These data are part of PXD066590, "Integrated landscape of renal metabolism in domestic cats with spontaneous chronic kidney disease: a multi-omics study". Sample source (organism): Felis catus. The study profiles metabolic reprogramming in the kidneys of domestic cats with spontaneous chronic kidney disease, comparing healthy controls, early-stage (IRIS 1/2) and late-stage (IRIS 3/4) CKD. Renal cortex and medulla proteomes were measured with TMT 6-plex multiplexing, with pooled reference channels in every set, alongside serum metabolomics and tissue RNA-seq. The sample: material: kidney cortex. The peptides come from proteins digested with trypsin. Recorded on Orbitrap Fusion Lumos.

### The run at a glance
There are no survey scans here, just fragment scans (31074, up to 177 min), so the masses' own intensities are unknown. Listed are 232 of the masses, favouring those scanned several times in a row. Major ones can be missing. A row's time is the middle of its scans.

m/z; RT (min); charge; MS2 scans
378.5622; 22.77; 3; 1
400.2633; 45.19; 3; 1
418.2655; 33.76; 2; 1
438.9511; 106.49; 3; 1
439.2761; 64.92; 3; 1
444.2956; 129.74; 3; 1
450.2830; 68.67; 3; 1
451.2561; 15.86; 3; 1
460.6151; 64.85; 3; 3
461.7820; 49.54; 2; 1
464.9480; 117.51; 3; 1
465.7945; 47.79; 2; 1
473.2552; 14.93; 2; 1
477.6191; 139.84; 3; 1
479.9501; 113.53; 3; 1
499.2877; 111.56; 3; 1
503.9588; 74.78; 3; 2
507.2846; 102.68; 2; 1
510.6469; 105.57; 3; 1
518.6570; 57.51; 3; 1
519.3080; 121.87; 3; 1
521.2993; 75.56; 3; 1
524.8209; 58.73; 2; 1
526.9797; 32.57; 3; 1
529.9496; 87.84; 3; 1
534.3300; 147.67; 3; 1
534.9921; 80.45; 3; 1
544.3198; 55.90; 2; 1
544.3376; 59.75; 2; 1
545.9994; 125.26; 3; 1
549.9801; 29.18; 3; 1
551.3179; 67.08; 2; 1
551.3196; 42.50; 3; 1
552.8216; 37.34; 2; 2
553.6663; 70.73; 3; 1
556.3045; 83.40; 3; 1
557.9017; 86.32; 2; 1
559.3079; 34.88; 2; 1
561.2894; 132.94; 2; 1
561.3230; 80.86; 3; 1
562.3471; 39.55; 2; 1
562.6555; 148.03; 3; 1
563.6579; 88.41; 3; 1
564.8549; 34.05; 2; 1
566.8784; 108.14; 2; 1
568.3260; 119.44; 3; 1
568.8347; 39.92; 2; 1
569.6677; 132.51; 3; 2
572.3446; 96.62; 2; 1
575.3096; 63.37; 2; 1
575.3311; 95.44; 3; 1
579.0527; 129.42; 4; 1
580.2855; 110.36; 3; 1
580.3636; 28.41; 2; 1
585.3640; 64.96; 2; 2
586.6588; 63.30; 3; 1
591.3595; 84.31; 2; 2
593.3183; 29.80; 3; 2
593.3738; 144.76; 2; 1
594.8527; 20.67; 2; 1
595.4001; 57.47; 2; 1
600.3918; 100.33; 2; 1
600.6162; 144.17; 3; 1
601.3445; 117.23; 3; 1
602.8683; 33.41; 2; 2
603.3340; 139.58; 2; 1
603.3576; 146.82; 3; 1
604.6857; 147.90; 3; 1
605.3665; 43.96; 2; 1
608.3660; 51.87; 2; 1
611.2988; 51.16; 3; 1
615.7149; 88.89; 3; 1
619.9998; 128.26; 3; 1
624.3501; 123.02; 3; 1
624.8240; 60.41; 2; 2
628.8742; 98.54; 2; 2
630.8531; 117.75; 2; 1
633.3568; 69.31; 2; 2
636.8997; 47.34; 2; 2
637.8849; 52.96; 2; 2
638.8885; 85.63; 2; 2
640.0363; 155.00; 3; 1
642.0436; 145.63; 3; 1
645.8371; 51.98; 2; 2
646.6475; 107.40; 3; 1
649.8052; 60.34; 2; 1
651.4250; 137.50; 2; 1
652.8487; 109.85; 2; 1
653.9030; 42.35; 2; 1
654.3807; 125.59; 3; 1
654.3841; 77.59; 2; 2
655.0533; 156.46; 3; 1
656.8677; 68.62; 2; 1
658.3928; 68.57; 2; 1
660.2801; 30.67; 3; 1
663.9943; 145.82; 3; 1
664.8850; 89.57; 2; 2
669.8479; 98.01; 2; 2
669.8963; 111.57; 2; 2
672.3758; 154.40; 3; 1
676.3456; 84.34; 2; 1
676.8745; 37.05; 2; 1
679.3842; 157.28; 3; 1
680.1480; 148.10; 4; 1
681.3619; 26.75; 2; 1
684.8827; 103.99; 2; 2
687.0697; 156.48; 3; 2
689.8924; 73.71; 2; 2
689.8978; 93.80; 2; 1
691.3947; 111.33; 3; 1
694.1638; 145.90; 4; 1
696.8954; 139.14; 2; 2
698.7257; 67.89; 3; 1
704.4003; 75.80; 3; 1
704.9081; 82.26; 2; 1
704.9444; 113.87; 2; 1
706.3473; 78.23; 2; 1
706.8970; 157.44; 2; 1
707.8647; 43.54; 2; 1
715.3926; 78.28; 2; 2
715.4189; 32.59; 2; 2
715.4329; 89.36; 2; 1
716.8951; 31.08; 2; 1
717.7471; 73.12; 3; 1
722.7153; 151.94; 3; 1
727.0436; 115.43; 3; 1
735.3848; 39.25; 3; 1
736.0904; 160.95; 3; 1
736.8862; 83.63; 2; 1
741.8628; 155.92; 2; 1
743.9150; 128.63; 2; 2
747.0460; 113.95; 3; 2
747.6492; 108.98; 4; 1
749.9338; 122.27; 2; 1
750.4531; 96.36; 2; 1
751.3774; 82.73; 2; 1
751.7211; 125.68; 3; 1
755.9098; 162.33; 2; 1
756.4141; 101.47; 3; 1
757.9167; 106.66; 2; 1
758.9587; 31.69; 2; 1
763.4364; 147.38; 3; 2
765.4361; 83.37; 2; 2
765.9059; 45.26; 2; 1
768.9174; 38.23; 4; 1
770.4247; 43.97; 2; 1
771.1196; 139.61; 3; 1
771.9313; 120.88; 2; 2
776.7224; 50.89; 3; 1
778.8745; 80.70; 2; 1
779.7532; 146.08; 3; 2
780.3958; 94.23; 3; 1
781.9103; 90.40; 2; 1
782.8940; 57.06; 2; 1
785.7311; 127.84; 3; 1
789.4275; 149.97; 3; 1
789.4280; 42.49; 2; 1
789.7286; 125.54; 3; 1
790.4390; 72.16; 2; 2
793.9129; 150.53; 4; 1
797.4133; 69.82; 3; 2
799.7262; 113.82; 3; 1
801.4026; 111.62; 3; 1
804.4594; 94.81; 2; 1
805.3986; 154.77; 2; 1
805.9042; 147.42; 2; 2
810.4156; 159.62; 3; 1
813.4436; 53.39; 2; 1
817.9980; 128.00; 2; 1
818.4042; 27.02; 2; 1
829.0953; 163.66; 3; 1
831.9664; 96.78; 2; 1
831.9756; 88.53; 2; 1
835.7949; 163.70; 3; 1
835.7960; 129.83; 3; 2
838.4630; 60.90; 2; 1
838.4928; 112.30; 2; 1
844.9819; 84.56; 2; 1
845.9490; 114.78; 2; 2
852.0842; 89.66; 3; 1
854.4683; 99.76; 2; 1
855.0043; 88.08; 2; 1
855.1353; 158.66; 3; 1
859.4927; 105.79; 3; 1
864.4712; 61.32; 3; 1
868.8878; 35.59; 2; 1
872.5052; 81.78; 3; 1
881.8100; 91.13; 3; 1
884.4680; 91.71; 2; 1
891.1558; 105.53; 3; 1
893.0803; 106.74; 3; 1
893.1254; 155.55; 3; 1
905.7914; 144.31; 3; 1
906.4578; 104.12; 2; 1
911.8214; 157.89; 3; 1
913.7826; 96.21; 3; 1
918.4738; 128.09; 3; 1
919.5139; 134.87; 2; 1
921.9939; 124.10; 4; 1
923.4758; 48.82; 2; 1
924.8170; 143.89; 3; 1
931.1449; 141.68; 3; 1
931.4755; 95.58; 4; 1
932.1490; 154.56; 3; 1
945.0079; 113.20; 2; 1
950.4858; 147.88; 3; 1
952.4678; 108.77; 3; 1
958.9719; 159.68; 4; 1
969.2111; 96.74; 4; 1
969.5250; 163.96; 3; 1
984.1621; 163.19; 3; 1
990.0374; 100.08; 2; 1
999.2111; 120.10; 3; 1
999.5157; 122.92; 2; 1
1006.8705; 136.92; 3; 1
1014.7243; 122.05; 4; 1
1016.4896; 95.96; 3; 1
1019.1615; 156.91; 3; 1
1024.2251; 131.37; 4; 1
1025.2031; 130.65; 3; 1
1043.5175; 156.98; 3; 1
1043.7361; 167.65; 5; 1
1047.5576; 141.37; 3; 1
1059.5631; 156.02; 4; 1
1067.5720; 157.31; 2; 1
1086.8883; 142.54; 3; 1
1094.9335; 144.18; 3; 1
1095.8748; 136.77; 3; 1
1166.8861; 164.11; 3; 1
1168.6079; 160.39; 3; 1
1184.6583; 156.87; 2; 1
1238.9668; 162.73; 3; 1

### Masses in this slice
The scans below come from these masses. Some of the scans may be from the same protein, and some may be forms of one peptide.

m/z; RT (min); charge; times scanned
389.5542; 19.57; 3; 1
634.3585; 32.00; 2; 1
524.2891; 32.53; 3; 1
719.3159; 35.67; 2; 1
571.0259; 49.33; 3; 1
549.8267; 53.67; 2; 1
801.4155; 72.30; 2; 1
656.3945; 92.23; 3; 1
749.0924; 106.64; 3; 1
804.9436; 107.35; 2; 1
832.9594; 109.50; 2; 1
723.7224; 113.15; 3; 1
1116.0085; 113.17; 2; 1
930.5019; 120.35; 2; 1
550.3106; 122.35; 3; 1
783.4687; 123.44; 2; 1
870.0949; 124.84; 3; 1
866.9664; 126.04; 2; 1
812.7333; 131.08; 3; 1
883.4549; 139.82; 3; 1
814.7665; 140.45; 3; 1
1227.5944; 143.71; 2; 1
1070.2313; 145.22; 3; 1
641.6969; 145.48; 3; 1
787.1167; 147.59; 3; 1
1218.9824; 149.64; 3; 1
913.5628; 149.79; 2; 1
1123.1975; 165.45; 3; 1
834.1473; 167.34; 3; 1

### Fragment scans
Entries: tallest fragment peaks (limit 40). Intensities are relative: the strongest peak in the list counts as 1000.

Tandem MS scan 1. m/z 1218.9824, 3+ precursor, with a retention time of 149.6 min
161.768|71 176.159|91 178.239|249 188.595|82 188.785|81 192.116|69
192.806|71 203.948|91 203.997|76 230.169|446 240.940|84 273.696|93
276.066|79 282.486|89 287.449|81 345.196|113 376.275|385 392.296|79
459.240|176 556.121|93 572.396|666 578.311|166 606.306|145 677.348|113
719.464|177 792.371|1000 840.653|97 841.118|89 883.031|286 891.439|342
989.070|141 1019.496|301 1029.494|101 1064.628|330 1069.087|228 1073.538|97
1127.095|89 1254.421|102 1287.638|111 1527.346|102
Likeliest peptide: [TMT6plex]-DNFADVQVSVVDC[Carbamidomethyl]PDLTK[TMT6plex]EPFTFPVK[TMT6plex]
Estimated confidence: secure, 99%
Annotation: whole tag = 230.169, internal-DC[Carbamidomethyl] = 276.066, b(1) = 345.196, y(1) = 376.275, b(2) = 459.240, y(3) = 572.396, a(3) = 578.311, b(3) = 606.306, b(4) = 677.348, y(4) = 719.464, b(5) = 792.371, y(11)²⁺ = 883.031, b(6) = 891.439, y(13)²⁺ = 989.070, b(7) = 1019.496, y(7) = 1064.628, y(14)²⁺ = 1069.087, b(10)-NH3 = 1287.638

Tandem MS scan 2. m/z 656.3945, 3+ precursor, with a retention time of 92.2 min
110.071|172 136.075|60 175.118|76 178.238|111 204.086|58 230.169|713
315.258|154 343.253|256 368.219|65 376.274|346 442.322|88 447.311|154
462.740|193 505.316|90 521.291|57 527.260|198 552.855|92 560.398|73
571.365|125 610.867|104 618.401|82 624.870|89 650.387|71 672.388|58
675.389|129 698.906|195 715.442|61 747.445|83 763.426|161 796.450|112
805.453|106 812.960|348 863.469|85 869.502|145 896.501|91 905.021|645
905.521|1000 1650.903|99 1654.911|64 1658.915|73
Likeliest peptide: [TMT6plex]-IVEYEK[TMT6plex]ELEK[TMT6plex]
Estimated confidence: secure, 99%
Annotation: immonium Y = 136.075, whole tag = 230.169, a(1) = 315.258, b(1) = 343.253, y(1) = 376.274, b(2) = 442.322, y(2) = 505.316, y(5)²⁺ = 552.855, b(3) = 571.365, b(6)²⁺ = 610.867, y(3) = 618.401, precursor-H2O³⁺ = 650.387, b(7)²⁺ = 675.389, y(7)²⁺ = 698.906, y(4) = 747.445, y(8)²⁺ = 763.426, b(9)²⁺ = 796.450, y(9)²⁺ = 812.960, b(5) = 863.469

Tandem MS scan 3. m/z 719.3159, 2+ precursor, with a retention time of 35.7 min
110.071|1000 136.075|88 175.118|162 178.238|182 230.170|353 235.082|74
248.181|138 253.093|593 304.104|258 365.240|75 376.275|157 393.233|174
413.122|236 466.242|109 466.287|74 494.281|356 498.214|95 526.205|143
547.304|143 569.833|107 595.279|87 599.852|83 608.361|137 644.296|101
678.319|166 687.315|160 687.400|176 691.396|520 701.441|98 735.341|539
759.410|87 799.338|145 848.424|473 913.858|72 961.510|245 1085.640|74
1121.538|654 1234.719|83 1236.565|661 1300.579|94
Likeliest peptide: HDC[Carbamidomethyl]LLGM[Oxidation]EFSGR
Estimated confidence: secure, 99%
Annotation: immonium H = 110.071, y(1) = 175.118, b(2)-H2O = 235.082, b(2) = 253.093, b(3) = 413.122, y(4) = 466.242, a(4) = 498.214, b(4) = 526.205, y(5) = 595.279, y(6)-CH4SO = 678.319, precursor-CH4SO²⁺ = 687.315, y(7)-CH4SO = 735.341, y(7) = 799.338, y(8)-CH4SO = 848.424, y(9)-CH4SO = 961.510, y(10)-CH4SO = 1121.538, y(11)-CH4SO = 1236.565

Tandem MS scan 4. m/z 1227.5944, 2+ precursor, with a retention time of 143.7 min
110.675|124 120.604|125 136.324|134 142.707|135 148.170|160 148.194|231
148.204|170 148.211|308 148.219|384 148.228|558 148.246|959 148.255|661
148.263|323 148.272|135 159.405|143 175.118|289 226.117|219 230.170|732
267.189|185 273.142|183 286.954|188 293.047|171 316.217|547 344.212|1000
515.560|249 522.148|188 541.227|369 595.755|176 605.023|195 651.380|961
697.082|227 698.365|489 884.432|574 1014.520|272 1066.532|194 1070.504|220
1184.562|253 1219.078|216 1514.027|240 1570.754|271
Likeliest peptide: [TMT6plex]-NPQEADWNQQTFDYLLSR
Estimated confidence: probable, 90%
Annotation: y(1) = 175.118, whole tag = 230.170, a(1) = 316.217, b(1) = 344.212, internal-PQEAD = 541.227, y(5) = 651.380, b(4) = 698.365, b(6) = 884.432, y(8) = 1014.520, b(7) = 1070.504, b(8) = 1184.562, precursor-NH3²⁺ = 1219.078, y(12) = 1570.754

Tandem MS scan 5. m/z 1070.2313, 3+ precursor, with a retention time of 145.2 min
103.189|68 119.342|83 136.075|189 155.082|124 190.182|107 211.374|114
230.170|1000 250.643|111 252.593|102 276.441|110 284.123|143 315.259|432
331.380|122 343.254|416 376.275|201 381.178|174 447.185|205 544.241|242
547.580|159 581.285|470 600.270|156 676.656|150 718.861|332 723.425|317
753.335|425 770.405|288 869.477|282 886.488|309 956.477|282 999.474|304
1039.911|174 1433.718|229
Likeliest peptide: [TMT6plex]-LPPGEYILVPSTFEPNK[TMT6plex]DGDFC[Carbamidomethyl]VR
Estimated confidence: probable, 90%
Annotation: immonium Y = 136.075, internal-PG = 155.082, whole tag = 230.170, internal-PGE = 284.123, a(1) = 315.259, b(1) = 343.254, internal-PPGE = 381.178, internal-PGEY = 447.185, internal-PPGEY = 544.241, y(4) = 581.285, y(10)²⁺ = 718.861, b(5) = 723.425, y(6) = 753.335, b(6) = 886.488, y(23)²⁺ = 1433.718

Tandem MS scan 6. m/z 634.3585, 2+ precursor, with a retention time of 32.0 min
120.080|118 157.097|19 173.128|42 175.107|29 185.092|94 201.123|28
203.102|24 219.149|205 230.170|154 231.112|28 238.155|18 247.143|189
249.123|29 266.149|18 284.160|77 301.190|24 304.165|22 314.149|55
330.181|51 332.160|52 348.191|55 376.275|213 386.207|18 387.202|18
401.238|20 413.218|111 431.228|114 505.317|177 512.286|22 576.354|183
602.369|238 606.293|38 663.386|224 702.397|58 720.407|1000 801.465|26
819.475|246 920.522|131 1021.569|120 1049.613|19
Likeliest peptide: VFTTVGSAEK[TMT6plex]
Estimated confidence: secure, 99%
Annotation: immonium F = 120.080, internal-VG = 157.097, internal-TV-CO = 173.128, internal-TT-CO = 175.107, internal-TT-H2O = 185.092, internal-TV = 201.123, internal-TT = 203.102, a(2) = 219.149, whole tag = 230.170, internal-FT-H2O = 231.112, b(2) = 247.143, internal-FT = 249.123, b(3)-H2O = 330.181, b(3) = 348.191, y(1) = 376.275, y(6)-H2O²⁺ = 401.238, b(4)-H2O = 431.228, y(2) = 505.317, y(3) = 576.354, y(4) = 663.386, y(5)-H2O = 702.397, y(5) = 720.407, y(6)-H2O = 801.465, y(6) = 819.475, y(7) = 920.522, y(8) = 1021.569

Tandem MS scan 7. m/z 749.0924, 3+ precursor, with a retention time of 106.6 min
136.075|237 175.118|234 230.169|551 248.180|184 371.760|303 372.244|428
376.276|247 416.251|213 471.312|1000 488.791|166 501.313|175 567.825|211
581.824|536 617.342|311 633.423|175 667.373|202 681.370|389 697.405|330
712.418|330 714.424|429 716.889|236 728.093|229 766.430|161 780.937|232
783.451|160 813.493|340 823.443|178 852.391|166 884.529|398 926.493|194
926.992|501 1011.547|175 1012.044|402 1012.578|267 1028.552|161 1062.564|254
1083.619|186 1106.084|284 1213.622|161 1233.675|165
Likeliest peptide: [TMT6plex]-RVYSLQGEAQAVNVLVNR
Estimated confidence: secure, 99%
Annotation: immonium Y = 136.075, y(1) = 175.118, whole tag = 230.169, b(5)-NH3²⁺ = 416.251, b(6)²⁺ = 488.791, y(4) = 501.313, b(8)²⁺ = 581.824, b(9)²⁺ = 617.342, b(10)²⁺ = 681.370, y(6) = 714.424, b(11)²⁺ = 716.889, b(12)²⁺ = 766.430, y(7) = 813.493, b(13)²⁺ = 823.443, y(8) = 884.529, y(9) = 1012.578, y(10) = 1083.619, b(9) = 1233.675
Apparently also in the isolation window: [TMT6plex]-AAVPSGASTGIYEALELRDNDK[TMT6plex]TR [z=4] - b(2) = 372.244, b(3) = 471.312, y(3) = 633.423, b(6) = 712.418, b(7) = 783.451, b(10) = 1028.552

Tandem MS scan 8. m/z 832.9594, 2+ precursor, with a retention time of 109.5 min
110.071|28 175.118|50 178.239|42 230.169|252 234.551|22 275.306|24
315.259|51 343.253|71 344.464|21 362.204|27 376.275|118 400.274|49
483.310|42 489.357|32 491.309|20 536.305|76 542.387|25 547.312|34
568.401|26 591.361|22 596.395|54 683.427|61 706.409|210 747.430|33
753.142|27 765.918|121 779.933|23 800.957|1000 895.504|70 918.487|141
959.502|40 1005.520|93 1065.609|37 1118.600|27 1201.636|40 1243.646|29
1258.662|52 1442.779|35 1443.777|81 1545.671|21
Likeliest peptide: [TMT6plex]-LGM[Oxidation]LSPDGIC[Carbamidomethyl]K[TMT6plex]
Estimated confidence: secure, 99%
Annotation: whole tag = 230.169, a(1) = 315.259, b(1) = 343.253, y(1) = 376.275, b(2) = 400.274, b(3)-CH4SO = 483.310, y(2) = 536.305, b(3) = 547.312, b(4)-CH4SO = 596.395, b(5)-CH4SO = 683.427, y(4) = 706.409, b(5) = 747.430, precursor-CH4SO²⁺ = 800.957, b(7)-CH4SO = 895.504, y(6) = 918.487, b(7) = 959.502, y(7) = 1005.520, b(9)-CH4SO = 1065.609, y(8) = 1118.600, y(9)-CH4SO = 1201.636, y(10)-CH4SO = 1258.662

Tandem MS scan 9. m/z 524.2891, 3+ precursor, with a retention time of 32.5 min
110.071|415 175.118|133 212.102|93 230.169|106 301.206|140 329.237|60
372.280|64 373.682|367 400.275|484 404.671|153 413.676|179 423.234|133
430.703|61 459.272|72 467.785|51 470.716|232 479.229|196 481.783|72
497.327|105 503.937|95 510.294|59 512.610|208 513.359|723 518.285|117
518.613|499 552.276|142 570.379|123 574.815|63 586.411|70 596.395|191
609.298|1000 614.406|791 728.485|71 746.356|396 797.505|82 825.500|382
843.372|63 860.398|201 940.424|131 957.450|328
Likeliest peptide: [TMT6plex]-AVLTPNHGEFTR
Estimated confidence: secure, 99%
Annotation: immonium H = 110.071, y(1) = 175.118, internal-PN = 212.102, whole tag = 230.169, b(1) = 301.206, a(2) = 372.280, y(6)²⁺ = 373.682, b(2) = 400.275, y(3) = 423.234, y(7)²⁺ = 430.703, y(8)-NH3²⁺ = 470.716, y(8)²⁺ = 479.229, b(7)²⁺ = 481.783, b(8)²⁺ = 510.294, b(3) = 513.359, precursor-H2O³⁺ = 518.285, precursor-NH3³⁺ = 518.613, y(4) = 552.276, b(9)²⁺ = 574.815, a(4) = 586.411, b(4)-H2O = 596.395, y(5) = 609.298, b(4) = 614.406, y(6) = 746.356, a(6) = 797.505, b(6) = 825.500, y(7)-NH3 = 843.372, y(7) = 860.398, y(8)-NH3 = 940.424, y(8) = 957.450

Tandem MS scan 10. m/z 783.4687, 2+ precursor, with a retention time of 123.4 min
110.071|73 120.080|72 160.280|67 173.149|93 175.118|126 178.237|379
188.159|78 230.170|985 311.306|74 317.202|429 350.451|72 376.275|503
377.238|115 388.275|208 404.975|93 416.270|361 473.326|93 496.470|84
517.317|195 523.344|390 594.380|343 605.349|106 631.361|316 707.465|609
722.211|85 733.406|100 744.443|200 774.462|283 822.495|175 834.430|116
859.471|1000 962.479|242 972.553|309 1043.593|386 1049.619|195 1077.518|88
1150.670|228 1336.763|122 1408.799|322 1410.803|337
Likeliest peptide: [TMT6plex]-SVTNLDLAFK[TMT6plex]
Estimated confidence: secure, 99%
Annotation: immonium F = 120.080, whole tag = 230.170, b(1) = 317.202, y(1) = 376.275, a(2) = 388.275, b(2) = 416.270, b(3) = 517.317, y(2) = 523.344, y(3) = 594.380, b(4) = 631.361, y(4) = 707.465, b(5) = 744.443, precursor-H2O²⁺ = 774.462, y(5) = 822.495, b(6) = 859.471, b(7) = 972.553, b(8) = 1043.593, y(7) = 1049.619, y(8) = 1150.670
Apparently also in the isolation window: [TMT6plex]-FIDQPVC[Carbamidomethyl]FVGR [z=2] - y(1) = 175.118, b(3) = 605.349, b(4) = 733.406, y(7) = 834.430, y(9) = 1077.518

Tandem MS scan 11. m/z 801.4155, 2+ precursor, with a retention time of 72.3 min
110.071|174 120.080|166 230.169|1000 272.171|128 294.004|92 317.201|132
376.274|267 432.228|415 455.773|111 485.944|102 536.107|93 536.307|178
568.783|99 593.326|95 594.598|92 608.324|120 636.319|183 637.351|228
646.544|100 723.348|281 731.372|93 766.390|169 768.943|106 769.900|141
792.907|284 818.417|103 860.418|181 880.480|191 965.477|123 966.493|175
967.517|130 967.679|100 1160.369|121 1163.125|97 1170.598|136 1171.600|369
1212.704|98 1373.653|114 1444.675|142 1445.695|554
Likeliest peptide: [TMT6plex]-SDGFSIETC[Carbamidomethyl]K[TMT6plex]
Estimated confidence: secure, 99%
Annotation: immonium F = 120.080, whole tag = 230.169, b(1) = 317.201, y(1) = 376.274, b(2) = 432.228, y(2) = 536.307, a(4) = 608.324, b(4) = 636.319, y(3) = 637.351, b(5) = 723.348, y(4) = 766.390, precursor-NH3²⁺ = 792.907, b(6)-H2O = 818.417, b(7) = 965.477, y(8) = 1170.598

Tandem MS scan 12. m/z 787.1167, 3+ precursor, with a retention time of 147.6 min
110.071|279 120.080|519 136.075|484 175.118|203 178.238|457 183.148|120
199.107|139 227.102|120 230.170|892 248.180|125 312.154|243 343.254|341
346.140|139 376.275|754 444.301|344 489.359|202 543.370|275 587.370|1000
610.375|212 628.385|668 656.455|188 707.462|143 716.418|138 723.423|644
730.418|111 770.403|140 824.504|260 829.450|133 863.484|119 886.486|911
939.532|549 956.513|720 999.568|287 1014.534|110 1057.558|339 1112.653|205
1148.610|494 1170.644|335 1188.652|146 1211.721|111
Relative to scan 5, this peptide measures about 849.34 Da lighter. The peaks in common include that scan's b(1), b(5) and b(6).
Likeliest peptide: [TMT6plex]-LPPGEYILVPSTFEPNK[TMT6plex]
Estimated confidence: secure, 99%
Annotation: immonium F = 120.080, immonium Y = 136.075, internal-EP-CO = 199.107, internal-EP = 227.102, whole tag = 230.170, b(1) = 343.254, y(1) = 376.275, y(3) = 587.370, y(4) = 716.418, b(5) = 723.423, y(5) = 863.484, b(6) = 886.486, b(7) = 999.568, b(8) = 1112.653, y(8) = 1148.610, b(9) = 1211.721
Apparently also in the isolation window: [TMT6plex]-LTPSPVDFTITPETLQNVR [z=3] - y(1) = 175.118, b(2) = 444.301, b(4) = 628.385, y(6) = 730.418, b(6) = 824.504, b(7) = 939.532, y(8) = 956.513, y(9) = 1057.558, y(10) = 1170.644

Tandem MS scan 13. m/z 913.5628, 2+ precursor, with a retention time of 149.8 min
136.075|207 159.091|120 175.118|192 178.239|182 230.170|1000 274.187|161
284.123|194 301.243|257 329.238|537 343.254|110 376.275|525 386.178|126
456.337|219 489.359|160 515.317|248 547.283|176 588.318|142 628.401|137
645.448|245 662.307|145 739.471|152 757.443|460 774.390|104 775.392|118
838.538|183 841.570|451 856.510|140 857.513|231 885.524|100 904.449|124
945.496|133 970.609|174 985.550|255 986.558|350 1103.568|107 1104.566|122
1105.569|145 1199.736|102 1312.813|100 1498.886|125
Likeliest peptide: [TMT6plex]-VWLEVEPVGVLK[TMT6plex]
Estimated confidence: secure, 99%
Annotation: immonium W = 159.091, whole tag = 230.170, a(1) = 301.243, b(1) = 329.238, y(1) = 376.275, y(2) = 489.359, b(2) = 515.317, b(3) = 628.401, y(4) = 645.448, b(4) = 757.443, y(6) = 841.570, b(5) = 856.510, y(7) = 970.609, b(6) = 985.550

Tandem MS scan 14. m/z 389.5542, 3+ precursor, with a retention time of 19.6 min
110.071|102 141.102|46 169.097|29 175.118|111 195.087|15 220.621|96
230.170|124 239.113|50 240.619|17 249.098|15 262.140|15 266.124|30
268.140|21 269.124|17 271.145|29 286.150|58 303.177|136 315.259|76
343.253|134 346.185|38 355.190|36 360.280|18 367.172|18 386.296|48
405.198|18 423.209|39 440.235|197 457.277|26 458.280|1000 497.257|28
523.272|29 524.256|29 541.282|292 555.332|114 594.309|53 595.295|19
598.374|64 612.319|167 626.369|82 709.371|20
Likeliest peptide: [TMT6plex]-IDPATHQR
Estimated confidence: secure, 99%
Annotation: immonium H = 110.071, internal-PA-CO = 141.102, internal-PA = 169.097, y(1) = 175.118, y(3)²⁺ = 220.621, whole tag = 230.170, internal-TH = 239.113, y(4)-H2O²⁺ = 262.140, internal-HQ = 266.124, y(4)²⁺ = 271.145, y(2)-NH3 = 286.150, y(2) = 303.177, a(1) = 315.259, b(1) = 343.253, y(6)-H2O²⁺ = 346.185, y(6)²⁺ = 355.190, internal-THQ = 367.172, y(3)-NH3 = 423.209, y(3) = 440.235, b(2) = 458.280, y(4)-H2O = 523.272, y(4)-NH3 = 524.256, y(4) = 541.282, b(3) = 555.332, y(5)-H2O = 594.309, y(5)-NH3 = 595.295, a(4) = 598.374, y(5) = 612.319, b(4) = 626.369, y(6) = 709.371

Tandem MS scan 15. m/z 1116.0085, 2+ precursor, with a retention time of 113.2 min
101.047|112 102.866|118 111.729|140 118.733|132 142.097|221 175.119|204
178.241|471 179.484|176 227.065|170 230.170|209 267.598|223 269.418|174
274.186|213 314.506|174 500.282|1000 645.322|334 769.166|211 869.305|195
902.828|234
Likeliest peptide: [TMT6plex]-WNDNC[Carbamidomethyl]PNWNSVDPEVR
Estimated confidence: probable, 90%
Annotation: y(1) = 175.119, whole tag = 230.170, y(2) = 274.186, y(4) = 500.282, b(3) = 645.322

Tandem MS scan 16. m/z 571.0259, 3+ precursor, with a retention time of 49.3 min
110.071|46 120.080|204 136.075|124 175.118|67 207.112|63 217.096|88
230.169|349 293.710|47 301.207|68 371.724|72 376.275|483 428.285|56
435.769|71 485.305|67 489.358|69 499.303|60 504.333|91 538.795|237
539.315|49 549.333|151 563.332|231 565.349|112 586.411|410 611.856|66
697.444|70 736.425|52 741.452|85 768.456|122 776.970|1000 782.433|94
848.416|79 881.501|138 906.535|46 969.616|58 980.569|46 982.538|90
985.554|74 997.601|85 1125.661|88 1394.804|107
Likeliest peptide: [TMT6plex]-AGIRDGVVQPLK[TMT6plex]
Estimated confidence: secure, 99%
Annotation: whole tag = 230.169, y(3)²⁺ = 293.710, b(1) = 301.207, b(5)²⁺ = 371.724, y(1) = 376.275, y(2) = 489.358, b(8)²⁺ = 499.303, b(9)²⁺ = 563.332, precursor-NH3³⁺ = 565.349, y(3) = 586.411, b(10)²⁺ = 611.856, y(4)-NH3 = 697.444, b(6)-NH3 = 782.433, b(7)-NH3 = 881.501, b(8)-NH3 = 980.569, b(8) = 997.601, b(9) = 1125.661

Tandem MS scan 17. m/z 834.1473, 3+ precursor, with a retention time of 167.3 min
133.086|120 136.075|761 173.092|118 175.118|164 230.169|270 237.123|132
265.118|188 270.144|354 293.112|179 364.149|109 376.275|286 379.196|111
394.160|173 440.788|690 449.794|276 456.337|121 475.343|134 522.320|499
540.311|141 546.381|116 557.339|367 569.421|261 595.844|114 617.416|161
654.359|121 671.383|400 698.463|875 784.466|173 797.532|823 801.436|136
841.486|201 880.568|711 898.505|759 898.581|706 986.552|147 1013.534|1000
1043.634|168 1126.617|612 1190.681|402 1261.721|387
Likeliest peptide: [TMT6plex]-LLLEVTYEAILDGGINPATLR
Estimated confidence: secure, 99%
Annotation: immonium Y = 136.075, internal-AT = 173.092, y(1) = 175.118, whole tag = 230.169, internal-TY-CO = 237.123, internal-TY = 265.118, internal-PAT = 270.144, internal-YE = 293.112, internal-YEA = 364.149, internal-TYE = 394.160, b(2) = 456.337, y(5)-NH3 = 540.311, y(5) = 557.339, b(3) = 569.421, y(6)-NH3 = 654.359, y(6) = 671.383, b(4) = 698.463, y(7) = 784.466, b(5) = 797.532, y(8) = 841.486, b(6)-H2O = 880.568, y(9) = 898.505, b(6) = 898.581, y(10) = 1013.534, b(7)-H2O = 1043.634, y(11) = 1126.617, b(8) = 1190.681, b(9) = 1261.721

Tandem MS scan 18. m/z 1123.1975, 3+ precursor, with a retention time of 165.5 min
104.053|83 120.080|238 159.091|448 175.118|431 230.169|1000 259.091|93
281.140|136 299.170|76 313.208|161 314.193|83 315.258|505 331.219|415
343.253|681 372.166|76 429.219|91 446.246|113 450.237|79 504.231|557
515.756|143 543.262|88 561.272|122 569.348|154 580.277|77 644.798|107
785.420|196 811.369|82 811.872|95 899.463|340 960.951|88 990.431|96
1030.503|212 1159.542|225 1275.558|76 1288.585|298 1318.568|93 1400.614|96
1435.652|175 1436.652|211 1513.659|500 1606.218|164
Likeliest peptide: [TMT6plex]-LPESENMEEFWANLIGGVDMVTDDDRR
Estimated confidence: secure, 99%
Annotation: immonium M = 104.053, immonium F = 120.080, immonium W = 159.091, y(1) = 175.118, whole tag = 230.169, internal-EE = 259.091, y(4)²⁺ = 281.140, internal-ANL = 299.170, y(2)-H2O = 313.208, y(2)-NH3 = 314.193, a(1) = 315.258, y(2) = 331.219, b(1) = 343.253, internal-WAN = 372.166, y(3)-NH3 = 429.219, y(3) = 446.246, y(8)²⁺ = 504.231, y(4)-H2O = 543.262, y(4) = 561.272, b(3) = 569.348, b(5) = 785.420, b(6) = 899.463, y(8)-NH3 = 990.431, b(7) = 1030.503, b(8) = 1159.542, b(9) = 1288.585, y(12)-NH3 = 1318.568, b(10) = 1435.652, b(10) isotope = 1436.652

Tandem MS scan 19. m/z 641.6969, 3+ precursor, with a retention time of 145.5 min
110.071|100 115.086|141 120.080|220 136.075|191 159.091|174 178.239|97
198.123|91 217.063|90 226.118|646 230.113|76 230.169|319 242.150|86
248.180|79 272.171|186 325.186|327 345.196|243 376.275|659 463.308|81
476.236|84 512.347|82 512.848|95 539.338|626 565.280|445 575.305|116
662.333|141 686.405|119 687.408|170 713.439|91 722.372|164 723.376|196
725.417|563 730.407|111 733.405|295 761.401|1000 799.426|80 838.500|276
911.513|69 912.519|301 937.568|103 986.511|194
Likeliest peptide: [TMT6plex]-N[Deamidated]GYPVPQVIWYK[TMT6plex]
Estimated confidence: secure, 99%
Annotation: immonium Y = 136.075, immonium W = 159.091, internal-PQ-CO = 198.123, internal-PQ = 226.118, whole tag = 230.169, internal-VPQ = 325.186, b(1) = 345.196, y(1) = 376.275, y(2) = 539.338, b(3) = 565.280, b(4) = 662.333, y(3) = 725.417, a(5) = 733.405, b(5) = 761.401, y(4) = 838.500, y(5) = 937.568, b(7) = 986.511

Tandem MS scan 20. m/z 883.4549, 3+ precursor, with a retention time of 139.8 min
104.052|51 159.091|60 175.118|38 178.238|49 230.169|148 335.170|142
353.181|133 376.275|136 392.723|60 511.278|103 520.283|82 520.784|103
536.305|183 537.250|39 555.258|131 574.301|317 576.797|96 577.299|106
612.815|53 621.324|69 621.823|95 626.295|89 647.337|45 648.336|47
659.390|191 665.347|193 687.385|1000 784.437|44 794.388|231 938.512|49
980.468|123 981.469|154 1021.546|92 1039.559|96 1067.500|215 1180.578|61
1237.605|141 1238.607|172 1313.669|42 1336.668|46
Likeliest peptide: [TMT6plex]-ETNIPPGTMAAVGLSWEEC[Carbamidomethyl]K[TMT6plex]
Estimated confidence: secure, 99%
Annotation: immonium M = 104.052, immonium W = 159.091, whole tag = 230.169, internal-PPGT = 353.181, y(1) = 376.275, y(2) = 536.305, internal-PPGTMA = 555.258, b(3) = 574.301, y(3)-H2O = 647.337, a(4) = 659.390, y(3) = 665.347, b(4) = 687.385, b(5) = 784.437, y(4) = 794.388, b(7) = 938.512, y(5) = 980.468, b(8)-H2O = 1021.546, b(8) = 1039.559, y(6) = 1067.500, y(7) = 1180.578, y(8) = 1237.605, y(8) isotope = 1238.607, y(9) = 1336.668

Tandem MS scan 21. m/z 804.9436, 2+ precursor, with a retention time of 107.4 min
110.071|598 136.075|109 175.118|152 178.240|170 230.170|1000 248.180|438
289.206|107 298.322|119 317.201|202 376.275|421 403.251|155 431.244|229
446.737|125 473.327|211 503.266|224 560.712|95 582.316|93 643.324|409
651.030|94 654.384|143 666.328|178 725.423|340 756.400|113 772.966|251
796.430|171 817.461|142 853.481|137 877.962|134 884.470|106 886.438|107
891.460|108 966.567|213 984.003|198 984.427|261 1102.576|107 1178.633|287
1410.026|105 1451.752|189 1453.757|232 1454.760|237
Likeliest peptide: [TMT6plex]-SNPDIQAFMK[TMT6plex]
Estimated confidence: secure, 99%
Annotation: whole tag = 230.170, a(1) = 289.206, b(1) = 317.201, y(1) = 376.275, a(2) = 403.251, b(2) = 431.244, b(4) = 643.324, y(3) = 654.384, y(4) = 725.423, b(5) = 756.400, precursor-NH3²⁺ = 796.430, y(5) = 853.481, b(6) = 884.470, y(6) = 966.567, b(8) = 1102.576, y(8) = 1178.633

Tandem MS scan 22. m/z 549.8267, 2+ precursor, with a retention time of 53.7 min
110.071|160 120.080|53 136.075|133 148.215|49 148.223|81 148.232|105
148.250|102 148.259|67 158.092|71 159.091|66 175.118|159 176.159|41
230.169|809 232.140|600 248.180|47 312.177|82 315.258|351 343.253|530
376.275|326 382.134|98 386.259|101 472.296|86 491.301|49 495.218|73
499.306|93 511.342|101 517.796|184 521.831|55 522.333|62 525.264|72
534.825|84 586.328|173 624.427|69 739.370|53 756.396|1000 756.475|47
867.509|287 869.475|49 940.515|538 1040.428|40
Likeliest peptide: [TMT6plex]-IPALQDGR
Estimated confidence: secure, 98%
Annotation: y(1)-NH3 = 158.092, y(1) = 175.118, whole tag = 230.169, y(2) = 232.140, a(1) = 315.258, b(1) = 343.253, b(3) = 511.342, internal-PALQD = 525.264, b(4) = 624.427, y(7)-NH3 = 739.370, y(7) = 756.396, b(6) = 867.509

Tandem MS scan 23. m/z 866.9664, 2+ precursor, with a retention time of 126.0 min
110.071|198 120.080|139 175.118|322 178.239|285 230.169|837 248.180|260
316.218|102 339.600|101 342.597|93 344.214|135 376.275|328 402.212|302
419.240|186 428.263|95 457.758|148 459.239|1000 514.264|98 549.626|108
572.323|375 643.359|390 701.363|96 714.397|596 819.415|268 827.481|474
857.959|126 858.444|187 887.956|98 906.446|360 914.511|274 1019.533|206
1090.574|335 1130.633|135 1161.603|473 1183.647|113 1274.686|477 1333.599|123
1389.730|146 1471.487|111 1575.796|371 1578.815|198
Likeliest peptide: [TMT6plex]-NDIAAISPTAMPFR
Estimated confidence: secure, 99%
Annotation: immonium F = 120.080, y(1) = 175.118, whole tag = 230.169, a(1) = 316.218, b(1) = 344.214, y(3)-NH3 = 402.212, y(3) = 419.240, b(2) = 459.239, b(3) = 572.323, b(4) = 643.359, b(5) = 714.397, y(7) = 819.415, b(6) = 827.481, precursor-H2O²⁺ = 857.959, precursor-NH3²⁺ = 858.444, y(8) = 906.446, b(7) = 914.511, y(9) = 1019.533, y(10) = 1090.574, y(11) = 1161.603, b(10) = 1183.647, y(12) = 1274.686

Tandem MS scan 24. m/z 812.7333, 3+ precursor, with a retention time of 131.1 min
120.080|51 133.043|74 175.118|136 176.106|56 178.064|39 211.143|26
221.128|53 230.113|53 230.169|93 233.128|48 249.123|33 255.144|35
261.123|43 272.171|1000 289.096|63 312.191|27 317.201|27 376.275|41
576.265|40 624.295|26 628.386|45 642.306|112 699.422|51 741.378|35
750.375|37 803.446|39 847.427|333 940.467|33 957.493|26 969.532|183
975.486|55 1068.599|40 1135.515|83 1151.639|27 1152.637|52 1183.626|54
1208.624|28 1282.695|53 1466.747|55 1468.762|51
Likeliest peptide: FTPLTNTDVAAGLC[Carbamidomethyl]QPYLSDPR
Estimated confidence: probable, 90%
Annotation: immonium F = 120.080, immonium C(cam) = 133.043, y(1) = 175.118, internal-PL = 211.143, a(2) = 221.128, internal-PY-CO = 233.128, b(2) = 249.123, y(2)-NH3 = 255.144, internal-PY = 261.123, y(2) = 272.171, internal-C[Carbamidomethyl]Q = 289.096, internal-TPL = 312.191, internal-PYLSD = 576.265, internal-PLTNTD = 642.306, y(6) = 750.375, y(7) = 847.427, y(8) = 975.486, y(9) = 1135.515

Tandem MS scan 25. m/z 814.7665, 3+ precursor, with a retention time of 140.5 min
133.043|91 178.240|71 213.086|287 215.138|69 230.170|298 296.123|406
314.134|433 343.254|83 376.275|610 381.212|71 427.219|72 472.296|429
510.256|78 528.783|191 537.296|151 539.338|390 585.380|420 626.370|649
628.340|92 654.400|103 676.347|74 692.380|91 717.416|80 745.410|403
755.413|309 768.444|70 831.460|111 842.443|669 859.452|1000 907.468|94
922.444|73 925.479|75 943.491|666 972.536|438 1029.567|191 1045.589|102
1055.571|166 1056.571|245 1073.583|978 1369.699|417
Likeliest peptide: [TMT6plex]-LEIC[Carbamidomethyl]NLTPDTLTSESYK[TMT6plex]
Estimated confidence: secure, 99%
Annotation: immonium C(cam) = 133.043, internal-PD = 213.086, internal-LT = 215.138, whole tag = 230.170, internal-TPD-H2O = 296.123, internal-TPD = 314.134, b(1) = 343.254, y(1) = 376.275, internal-LTPD = 427.219, b(2) = 472.296, y(2) = 539.338, b(3) = 585.380, y(3) = 626.370, y(10)-H2O²⁺ = 676.347, a(4) = 717.416, b(4) = 745.410, y(4) = 755.413, a(5) = 831.460, y(5) = 842.443, b(5) = 859.452, y(6)-H2O = 925.479, y(6) = 943.491, b(6) = 972.536, a(7) = 1045.589, b(7)-H2O = 1055.571, y(7) = 1056.571, b(7) = 1073.583, y(10) = 1369.699

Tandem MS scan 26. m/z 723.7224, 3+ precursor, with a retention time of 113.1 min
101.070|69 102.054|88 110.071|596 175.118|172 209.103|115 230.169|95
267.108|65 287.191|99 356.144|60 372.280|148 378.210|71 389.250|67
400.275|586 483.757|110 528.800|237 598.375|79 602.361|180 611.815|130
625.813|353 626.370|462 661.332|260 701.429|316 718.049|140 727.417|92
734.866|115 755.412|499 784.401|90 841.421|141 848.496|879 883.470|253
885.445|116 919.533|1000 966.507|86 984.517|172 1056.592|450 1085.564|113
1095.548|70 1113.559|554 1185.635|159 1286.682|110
Likeliest peptide: [TMT6plex]-GLPEEQTEHAFVNVLTR
Estimated confidence: secure, 99%
Annotation: immonium Q = 101.070, immonium E = 102.054, immonium H = 110.071, y(1) = 175.118, internal-HA = 209.103, whole tag = 230.169, internal-EH = 267.108, b(1) = 287.191, internal-PEE = 356.144, a(2) = 372.280, y(3) = 389.250, b(2) = 400.275, y(9)²⁺ = 528.800, a(4) = 598.375, y(5) = 602.361, b(9)²⁺ = 625.813, b(4) = 626.370, b(10)²⁺ = 661.332, y(6) = 701.429, precursor-NH3³⁺ = 718.049, a(5) = 727.417, b(11)²⁺ = 734.866, b(5) = 755.412, b(12)²⁺ = 784.401, b(13)²⁺ = 841.421, y(7) = 848.496, b(6) = 883.470, y(15)²⁺ = 885.445, y(8) = 919.533, b(7)-H2O = 966.507, b(7) = 984.517, y(9) = 1056.592, a(8) = 1085.564, b(8)-H2O = 1095.548, b(8) = 1113.559, y(10) = 1185.635, y(11) = 1286.682

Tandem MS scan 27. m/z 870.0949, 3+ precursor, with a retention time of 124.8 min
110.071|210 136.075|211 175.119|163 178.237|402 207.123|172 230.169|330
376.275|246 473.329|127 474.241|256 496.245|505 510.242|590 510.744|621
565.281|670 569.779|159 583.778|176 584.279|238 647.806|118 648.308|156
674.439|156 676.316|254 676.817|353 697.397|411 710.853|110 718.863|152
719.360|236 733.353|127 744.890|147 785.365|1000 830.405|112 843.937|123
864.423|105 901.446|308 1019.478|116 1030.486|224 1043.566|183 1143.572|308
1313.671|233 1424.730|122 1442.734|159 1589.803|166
Likeliest peptide: [TMT6plex]-GYDYGPHFQ[Deamidated]GILEANLEGNAGR
Estimated confidence: favoured, 80%
Other contenders: [TMT6plex]-GYDYGPHFQGILEANLEGNAGR isolated at M+1 (outside chance, 15%)
The extra dalton could be deamidation or an isotope peak.
Annotation (first sequence): immonium H = 110.071, immonium Y = 136.075, y(1) = 175.119, whole tag = 230.169, y(5) = 474.241, b(7)²⁺ = 510.242, b(7)²⁺ isotope = 510.744, b(3) = 565.281, b(8)²⁺ = 583.778, b(8)²⁺ isotope = 584.279, b(9)²⁺ = 648.308, b(10)²⁺ = 676.817, b(11)²⁺ = 733.353, b(5) = 785.365, y(8) = 830.405, precursor-NH3³⁺ = 864.423, y(9) = 901.446, b(7) = 1019.478, y(10) = 1030.486, y(11) = 1143.572, y(13) = 1313.671, y(14)-H2O = 1424.730, y(14) = 1442.734, y(15) = 1589.803

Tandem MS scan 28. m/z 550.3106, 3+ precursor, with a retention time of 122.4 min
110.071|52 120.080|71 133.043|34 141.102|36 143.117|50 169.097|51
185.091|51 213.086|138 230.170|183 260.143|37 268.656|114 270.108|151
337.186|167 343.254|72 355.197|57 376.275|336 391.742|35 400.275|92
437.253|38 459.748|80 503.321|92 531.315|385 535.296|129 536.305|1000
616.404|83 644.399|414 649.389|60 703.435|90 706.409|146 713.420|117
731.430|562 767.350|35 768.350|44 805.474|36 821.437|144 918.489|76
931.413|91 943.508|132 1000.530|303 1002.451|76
Compared with scan 8, this peptide measures about 15.99 Da lighter. Recurring here: that scan's b(1), b(2), y(1), y(2), y(4) and y(6). Moved by the same mass: scan 8's b(3) to 531.315, b(5) to 731.430, b(7) to 943.508.
Likeliest peptide: [TMT6plex]-LGMLSPDGIC[Carbamidomethyl]K[TMT6plex]
Estimated confidence: secure, 99%
Annotation: immonium C(cam) = 133.043, internal-SP = 185.091, internal-PD = 213.086, whole tag = 230.170, y(2)-NH3²⁺ = 260.143, y(2)²⁺ = 268.656, internal-PDG = 270.108, b(1) = 343.254, y(1) = 376.275, b(2) = 400.275, y(6)²⁺ = 459.748, a(3) = 503.321, b(3) = 531.315, y(2) = 536.305, a(4) = 616.404, b(4) = 644.399, y(3) = 649.389, a(5) = 703.435, y(4) = 706.409, b(5)-H2O = 713.420, b(5) = 731.430, y(5) = 821.437, y(6) = 918.489, b(7) = 943.508, b(8) = 1000.530

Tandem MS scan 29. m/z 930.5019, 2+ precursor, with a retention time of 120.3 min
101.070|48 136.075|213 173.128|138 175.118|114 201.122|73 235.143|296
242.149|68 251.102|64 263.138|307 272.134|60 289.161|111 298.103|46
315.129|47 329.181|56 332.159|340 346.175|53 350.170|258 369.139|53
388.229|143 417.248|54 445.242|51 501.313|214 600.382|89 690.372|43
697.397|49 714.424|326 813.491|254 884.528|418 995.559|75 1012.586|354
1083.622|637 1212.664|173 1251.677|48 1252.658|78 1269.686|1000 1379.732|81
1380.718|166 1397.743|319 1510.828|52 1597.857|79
Relative to scan 7, the neutral mass is about 385.27 Da lighter. The peaks in common include scan 7's y(1), y(4), y(6), y(7), y(8), y(9) and y(10).
Likeliest peptide: VYSLQGEAQAVNVLVNR
Estimated confidence: secure, 99%
Annotation: immonium Q = 101.070, immonium Y = 136.075, internal-SL-CO = 173.128, y(1) = 175.118, internal-SL = 201.122, a(2) = 235.143, internal-LQ = 242.149, internal-YS = 251.102, b(2) = 263.138, y(2)-NH3 = 272.134, y(2) = 289.161, internal-QGE = 315.129, internal-SLQ = 329.181, b(3)-H2O = 332.159, b(3) = 350.170, y(3) = 388.229, b(4)-H2O = 445.242, y(4) = 501.313, y(5) = 600.382, y(13)-H2O²⁺ = 690.372, y(6)-NH3 = 697.397, y(6) = 714.424, y(7) = 813.491, y(8) = 884.528, y(9)-NH3 = 995.559, y(9) = 1012.586, y(10) = 1083.622, y(11) = 1212.664, y(12)-H2O = 1251.677, y(12)-NH3 = 1252.658, y(12) = 1269.686, y(13)-H2O = 1379.732, y(13)-NH3 = 1380.718, y(13) = 1397.743, y(14) = 1510.828, y(15) = 1597.857

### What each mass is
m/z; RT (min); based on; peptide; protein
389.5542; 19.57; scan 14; [TMT6plex]-IDPATHQR; FASN
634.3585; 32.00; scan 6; VFTTVGSAEK[TMT6plex]; FASN
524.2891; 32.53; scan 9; [TMT6plex]-AVLTPNHGEFTR; CARKD
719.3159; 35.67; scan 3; HDC[Carbamidomethyl]LLGM[Oxidation]EFSGR; FASN
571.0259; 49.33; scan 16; [TMT6plex]-AGIRDGVVQPLK[TMT6plex]; FASN
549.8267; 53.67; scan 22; [TMT6plex]-IPALQDGR; FASN
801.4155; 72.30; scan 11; [TMT6plex]-SDGFSIETC[Carbamidomethyl]K[TMT6plex]; CAPN2
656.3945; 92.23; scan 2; [TMT6plex]-IVEYEK[TMT6plex]ELEK[TMT6plex]; ATP5PD
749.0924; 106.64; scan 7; [TMT6plex]-RVYSLQGEAQAVNVLVNR; FASN
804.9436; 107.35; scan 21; [TMT6plex]-SNPDIQAFMK[TMT6plex]; HEXA
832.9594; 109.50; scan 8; [TMT6plex]-LGM[Oxidation]LSPDGIC[Carbamidomethyl]K[TMT6plex]; FASN
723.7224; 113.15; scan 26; [TMT6plex]-GLPEEQTEHAFVNVLTR; FASN
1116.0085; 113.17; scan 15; [TMT6plex]-WNDNC[Carbamidomethyl]PNWNSVDPEVR; CAPN2
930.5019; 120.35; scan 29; VYSLQGEAQAVNVLVNR; FASN
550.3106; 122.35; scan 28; [TMT6plex]-LGMLSPDGIC[Carbamidomethyl]K[TMT6plex]; FASN
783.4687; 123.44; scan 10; [TMT6plex]-SVTNLDLAFK[TMT6plex]; HEXA
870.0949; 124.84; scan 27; [TMT6plex]-GYDYGPHFQ[Deamidated]GILEANLEGNAGR (uncertain); FASN
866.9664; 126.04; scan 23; [TMT6plex]-NDIAAISPTAMPFR; FASN
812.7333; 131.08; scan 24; FTPLTNTDVAAGLC[Carbamidomethyl]QPYLSDPR; DAO
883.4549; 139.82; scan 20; [TMT6plex]-ETNIPPGTMAAVGLSWEEC[Carbamidomethyl]K[TMT6plex]; FASN
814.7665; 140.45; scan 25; [TMT6plex]-LEIC[Carbamidomethyl]NLTPDTLTSESYK[TMT6plex]; CAPN2
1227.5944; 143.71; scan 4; [TMT6plex]-NPQEADWNQQTFDYLLSR; DAO
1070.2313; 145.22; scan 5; [TMT6plex]-LPPGEYILVPSTFEPNK[TMT6plex]DGDFC[Carbamidomethyl]VR; CAPN2
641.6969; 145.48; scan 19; [TMT6plex]-N[Deamidated]GYPVPQVIWYK[TMT6plex]; MCAM
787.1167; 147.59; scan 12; [TMT6plex]-LPPGEYILVPSTFEPNK[TMT6plex]; CAPN2
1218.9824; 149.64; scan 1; [TMT6plex]-DNFADVQVSVVDC[Carbamidomethyl]PDLTK[TMT6plex]EPFTFPVK[TMT6plex]; CD1H11orf54
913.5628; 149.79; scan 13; [TMT6plex]-VWLEVEPVGVLK[TMT6plex]; MCAM
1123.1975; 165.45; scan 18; [TMT6plex]-LPESENMEEFWANLIGGVDMVTDDDRR; FASN
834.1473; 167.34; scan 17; [TMT6plex]-LLLEVTYEAILDGGINPATLR; FASN

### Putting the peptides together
- Scans 3, 6, 7, 8, 14, 16, 17, 18, 20, 22, 23, 26, 27, 28 and 29: 14 peptides of Fatty acid synthase (FASN, A0ABI7YDG3). These scans cover residues 166-192, 234-254, 356-366, 519-526, 608-621, 765-784, 1153-1174, 1212-1237, 1677-1693, 1750-1761, 1850-1859 and 1971-1982 of its 2668 residues.
- Scans 4 and 24: 2 peptides of D-amino-acid oxidase (DAO, A0ABI8ACL7). These scans cover residues 39-78 of its 447 residues.
- Scans 5, 11, 12, 15 and 25: 5 peptides of Calpain-2 catalytic subunit (CAPN2, A0ABI7WJN4). These scans cover residues 297-312, 338-354, 477-500 and 569-578 of its 804 residues.
- Scans 10 and 21: 2 peptides of Beta-hexosaminidase (HEXA, G4XSV9). These scans cover residues 331-340 and 489-498 of its 529 residues.
- Scans 13 and 19: 2 peptides of Melanoma cell adhesion molecule (MCAM, A0ABI7YRR8). These scans cover residues 165-176 and 252-263 of its 685 residues.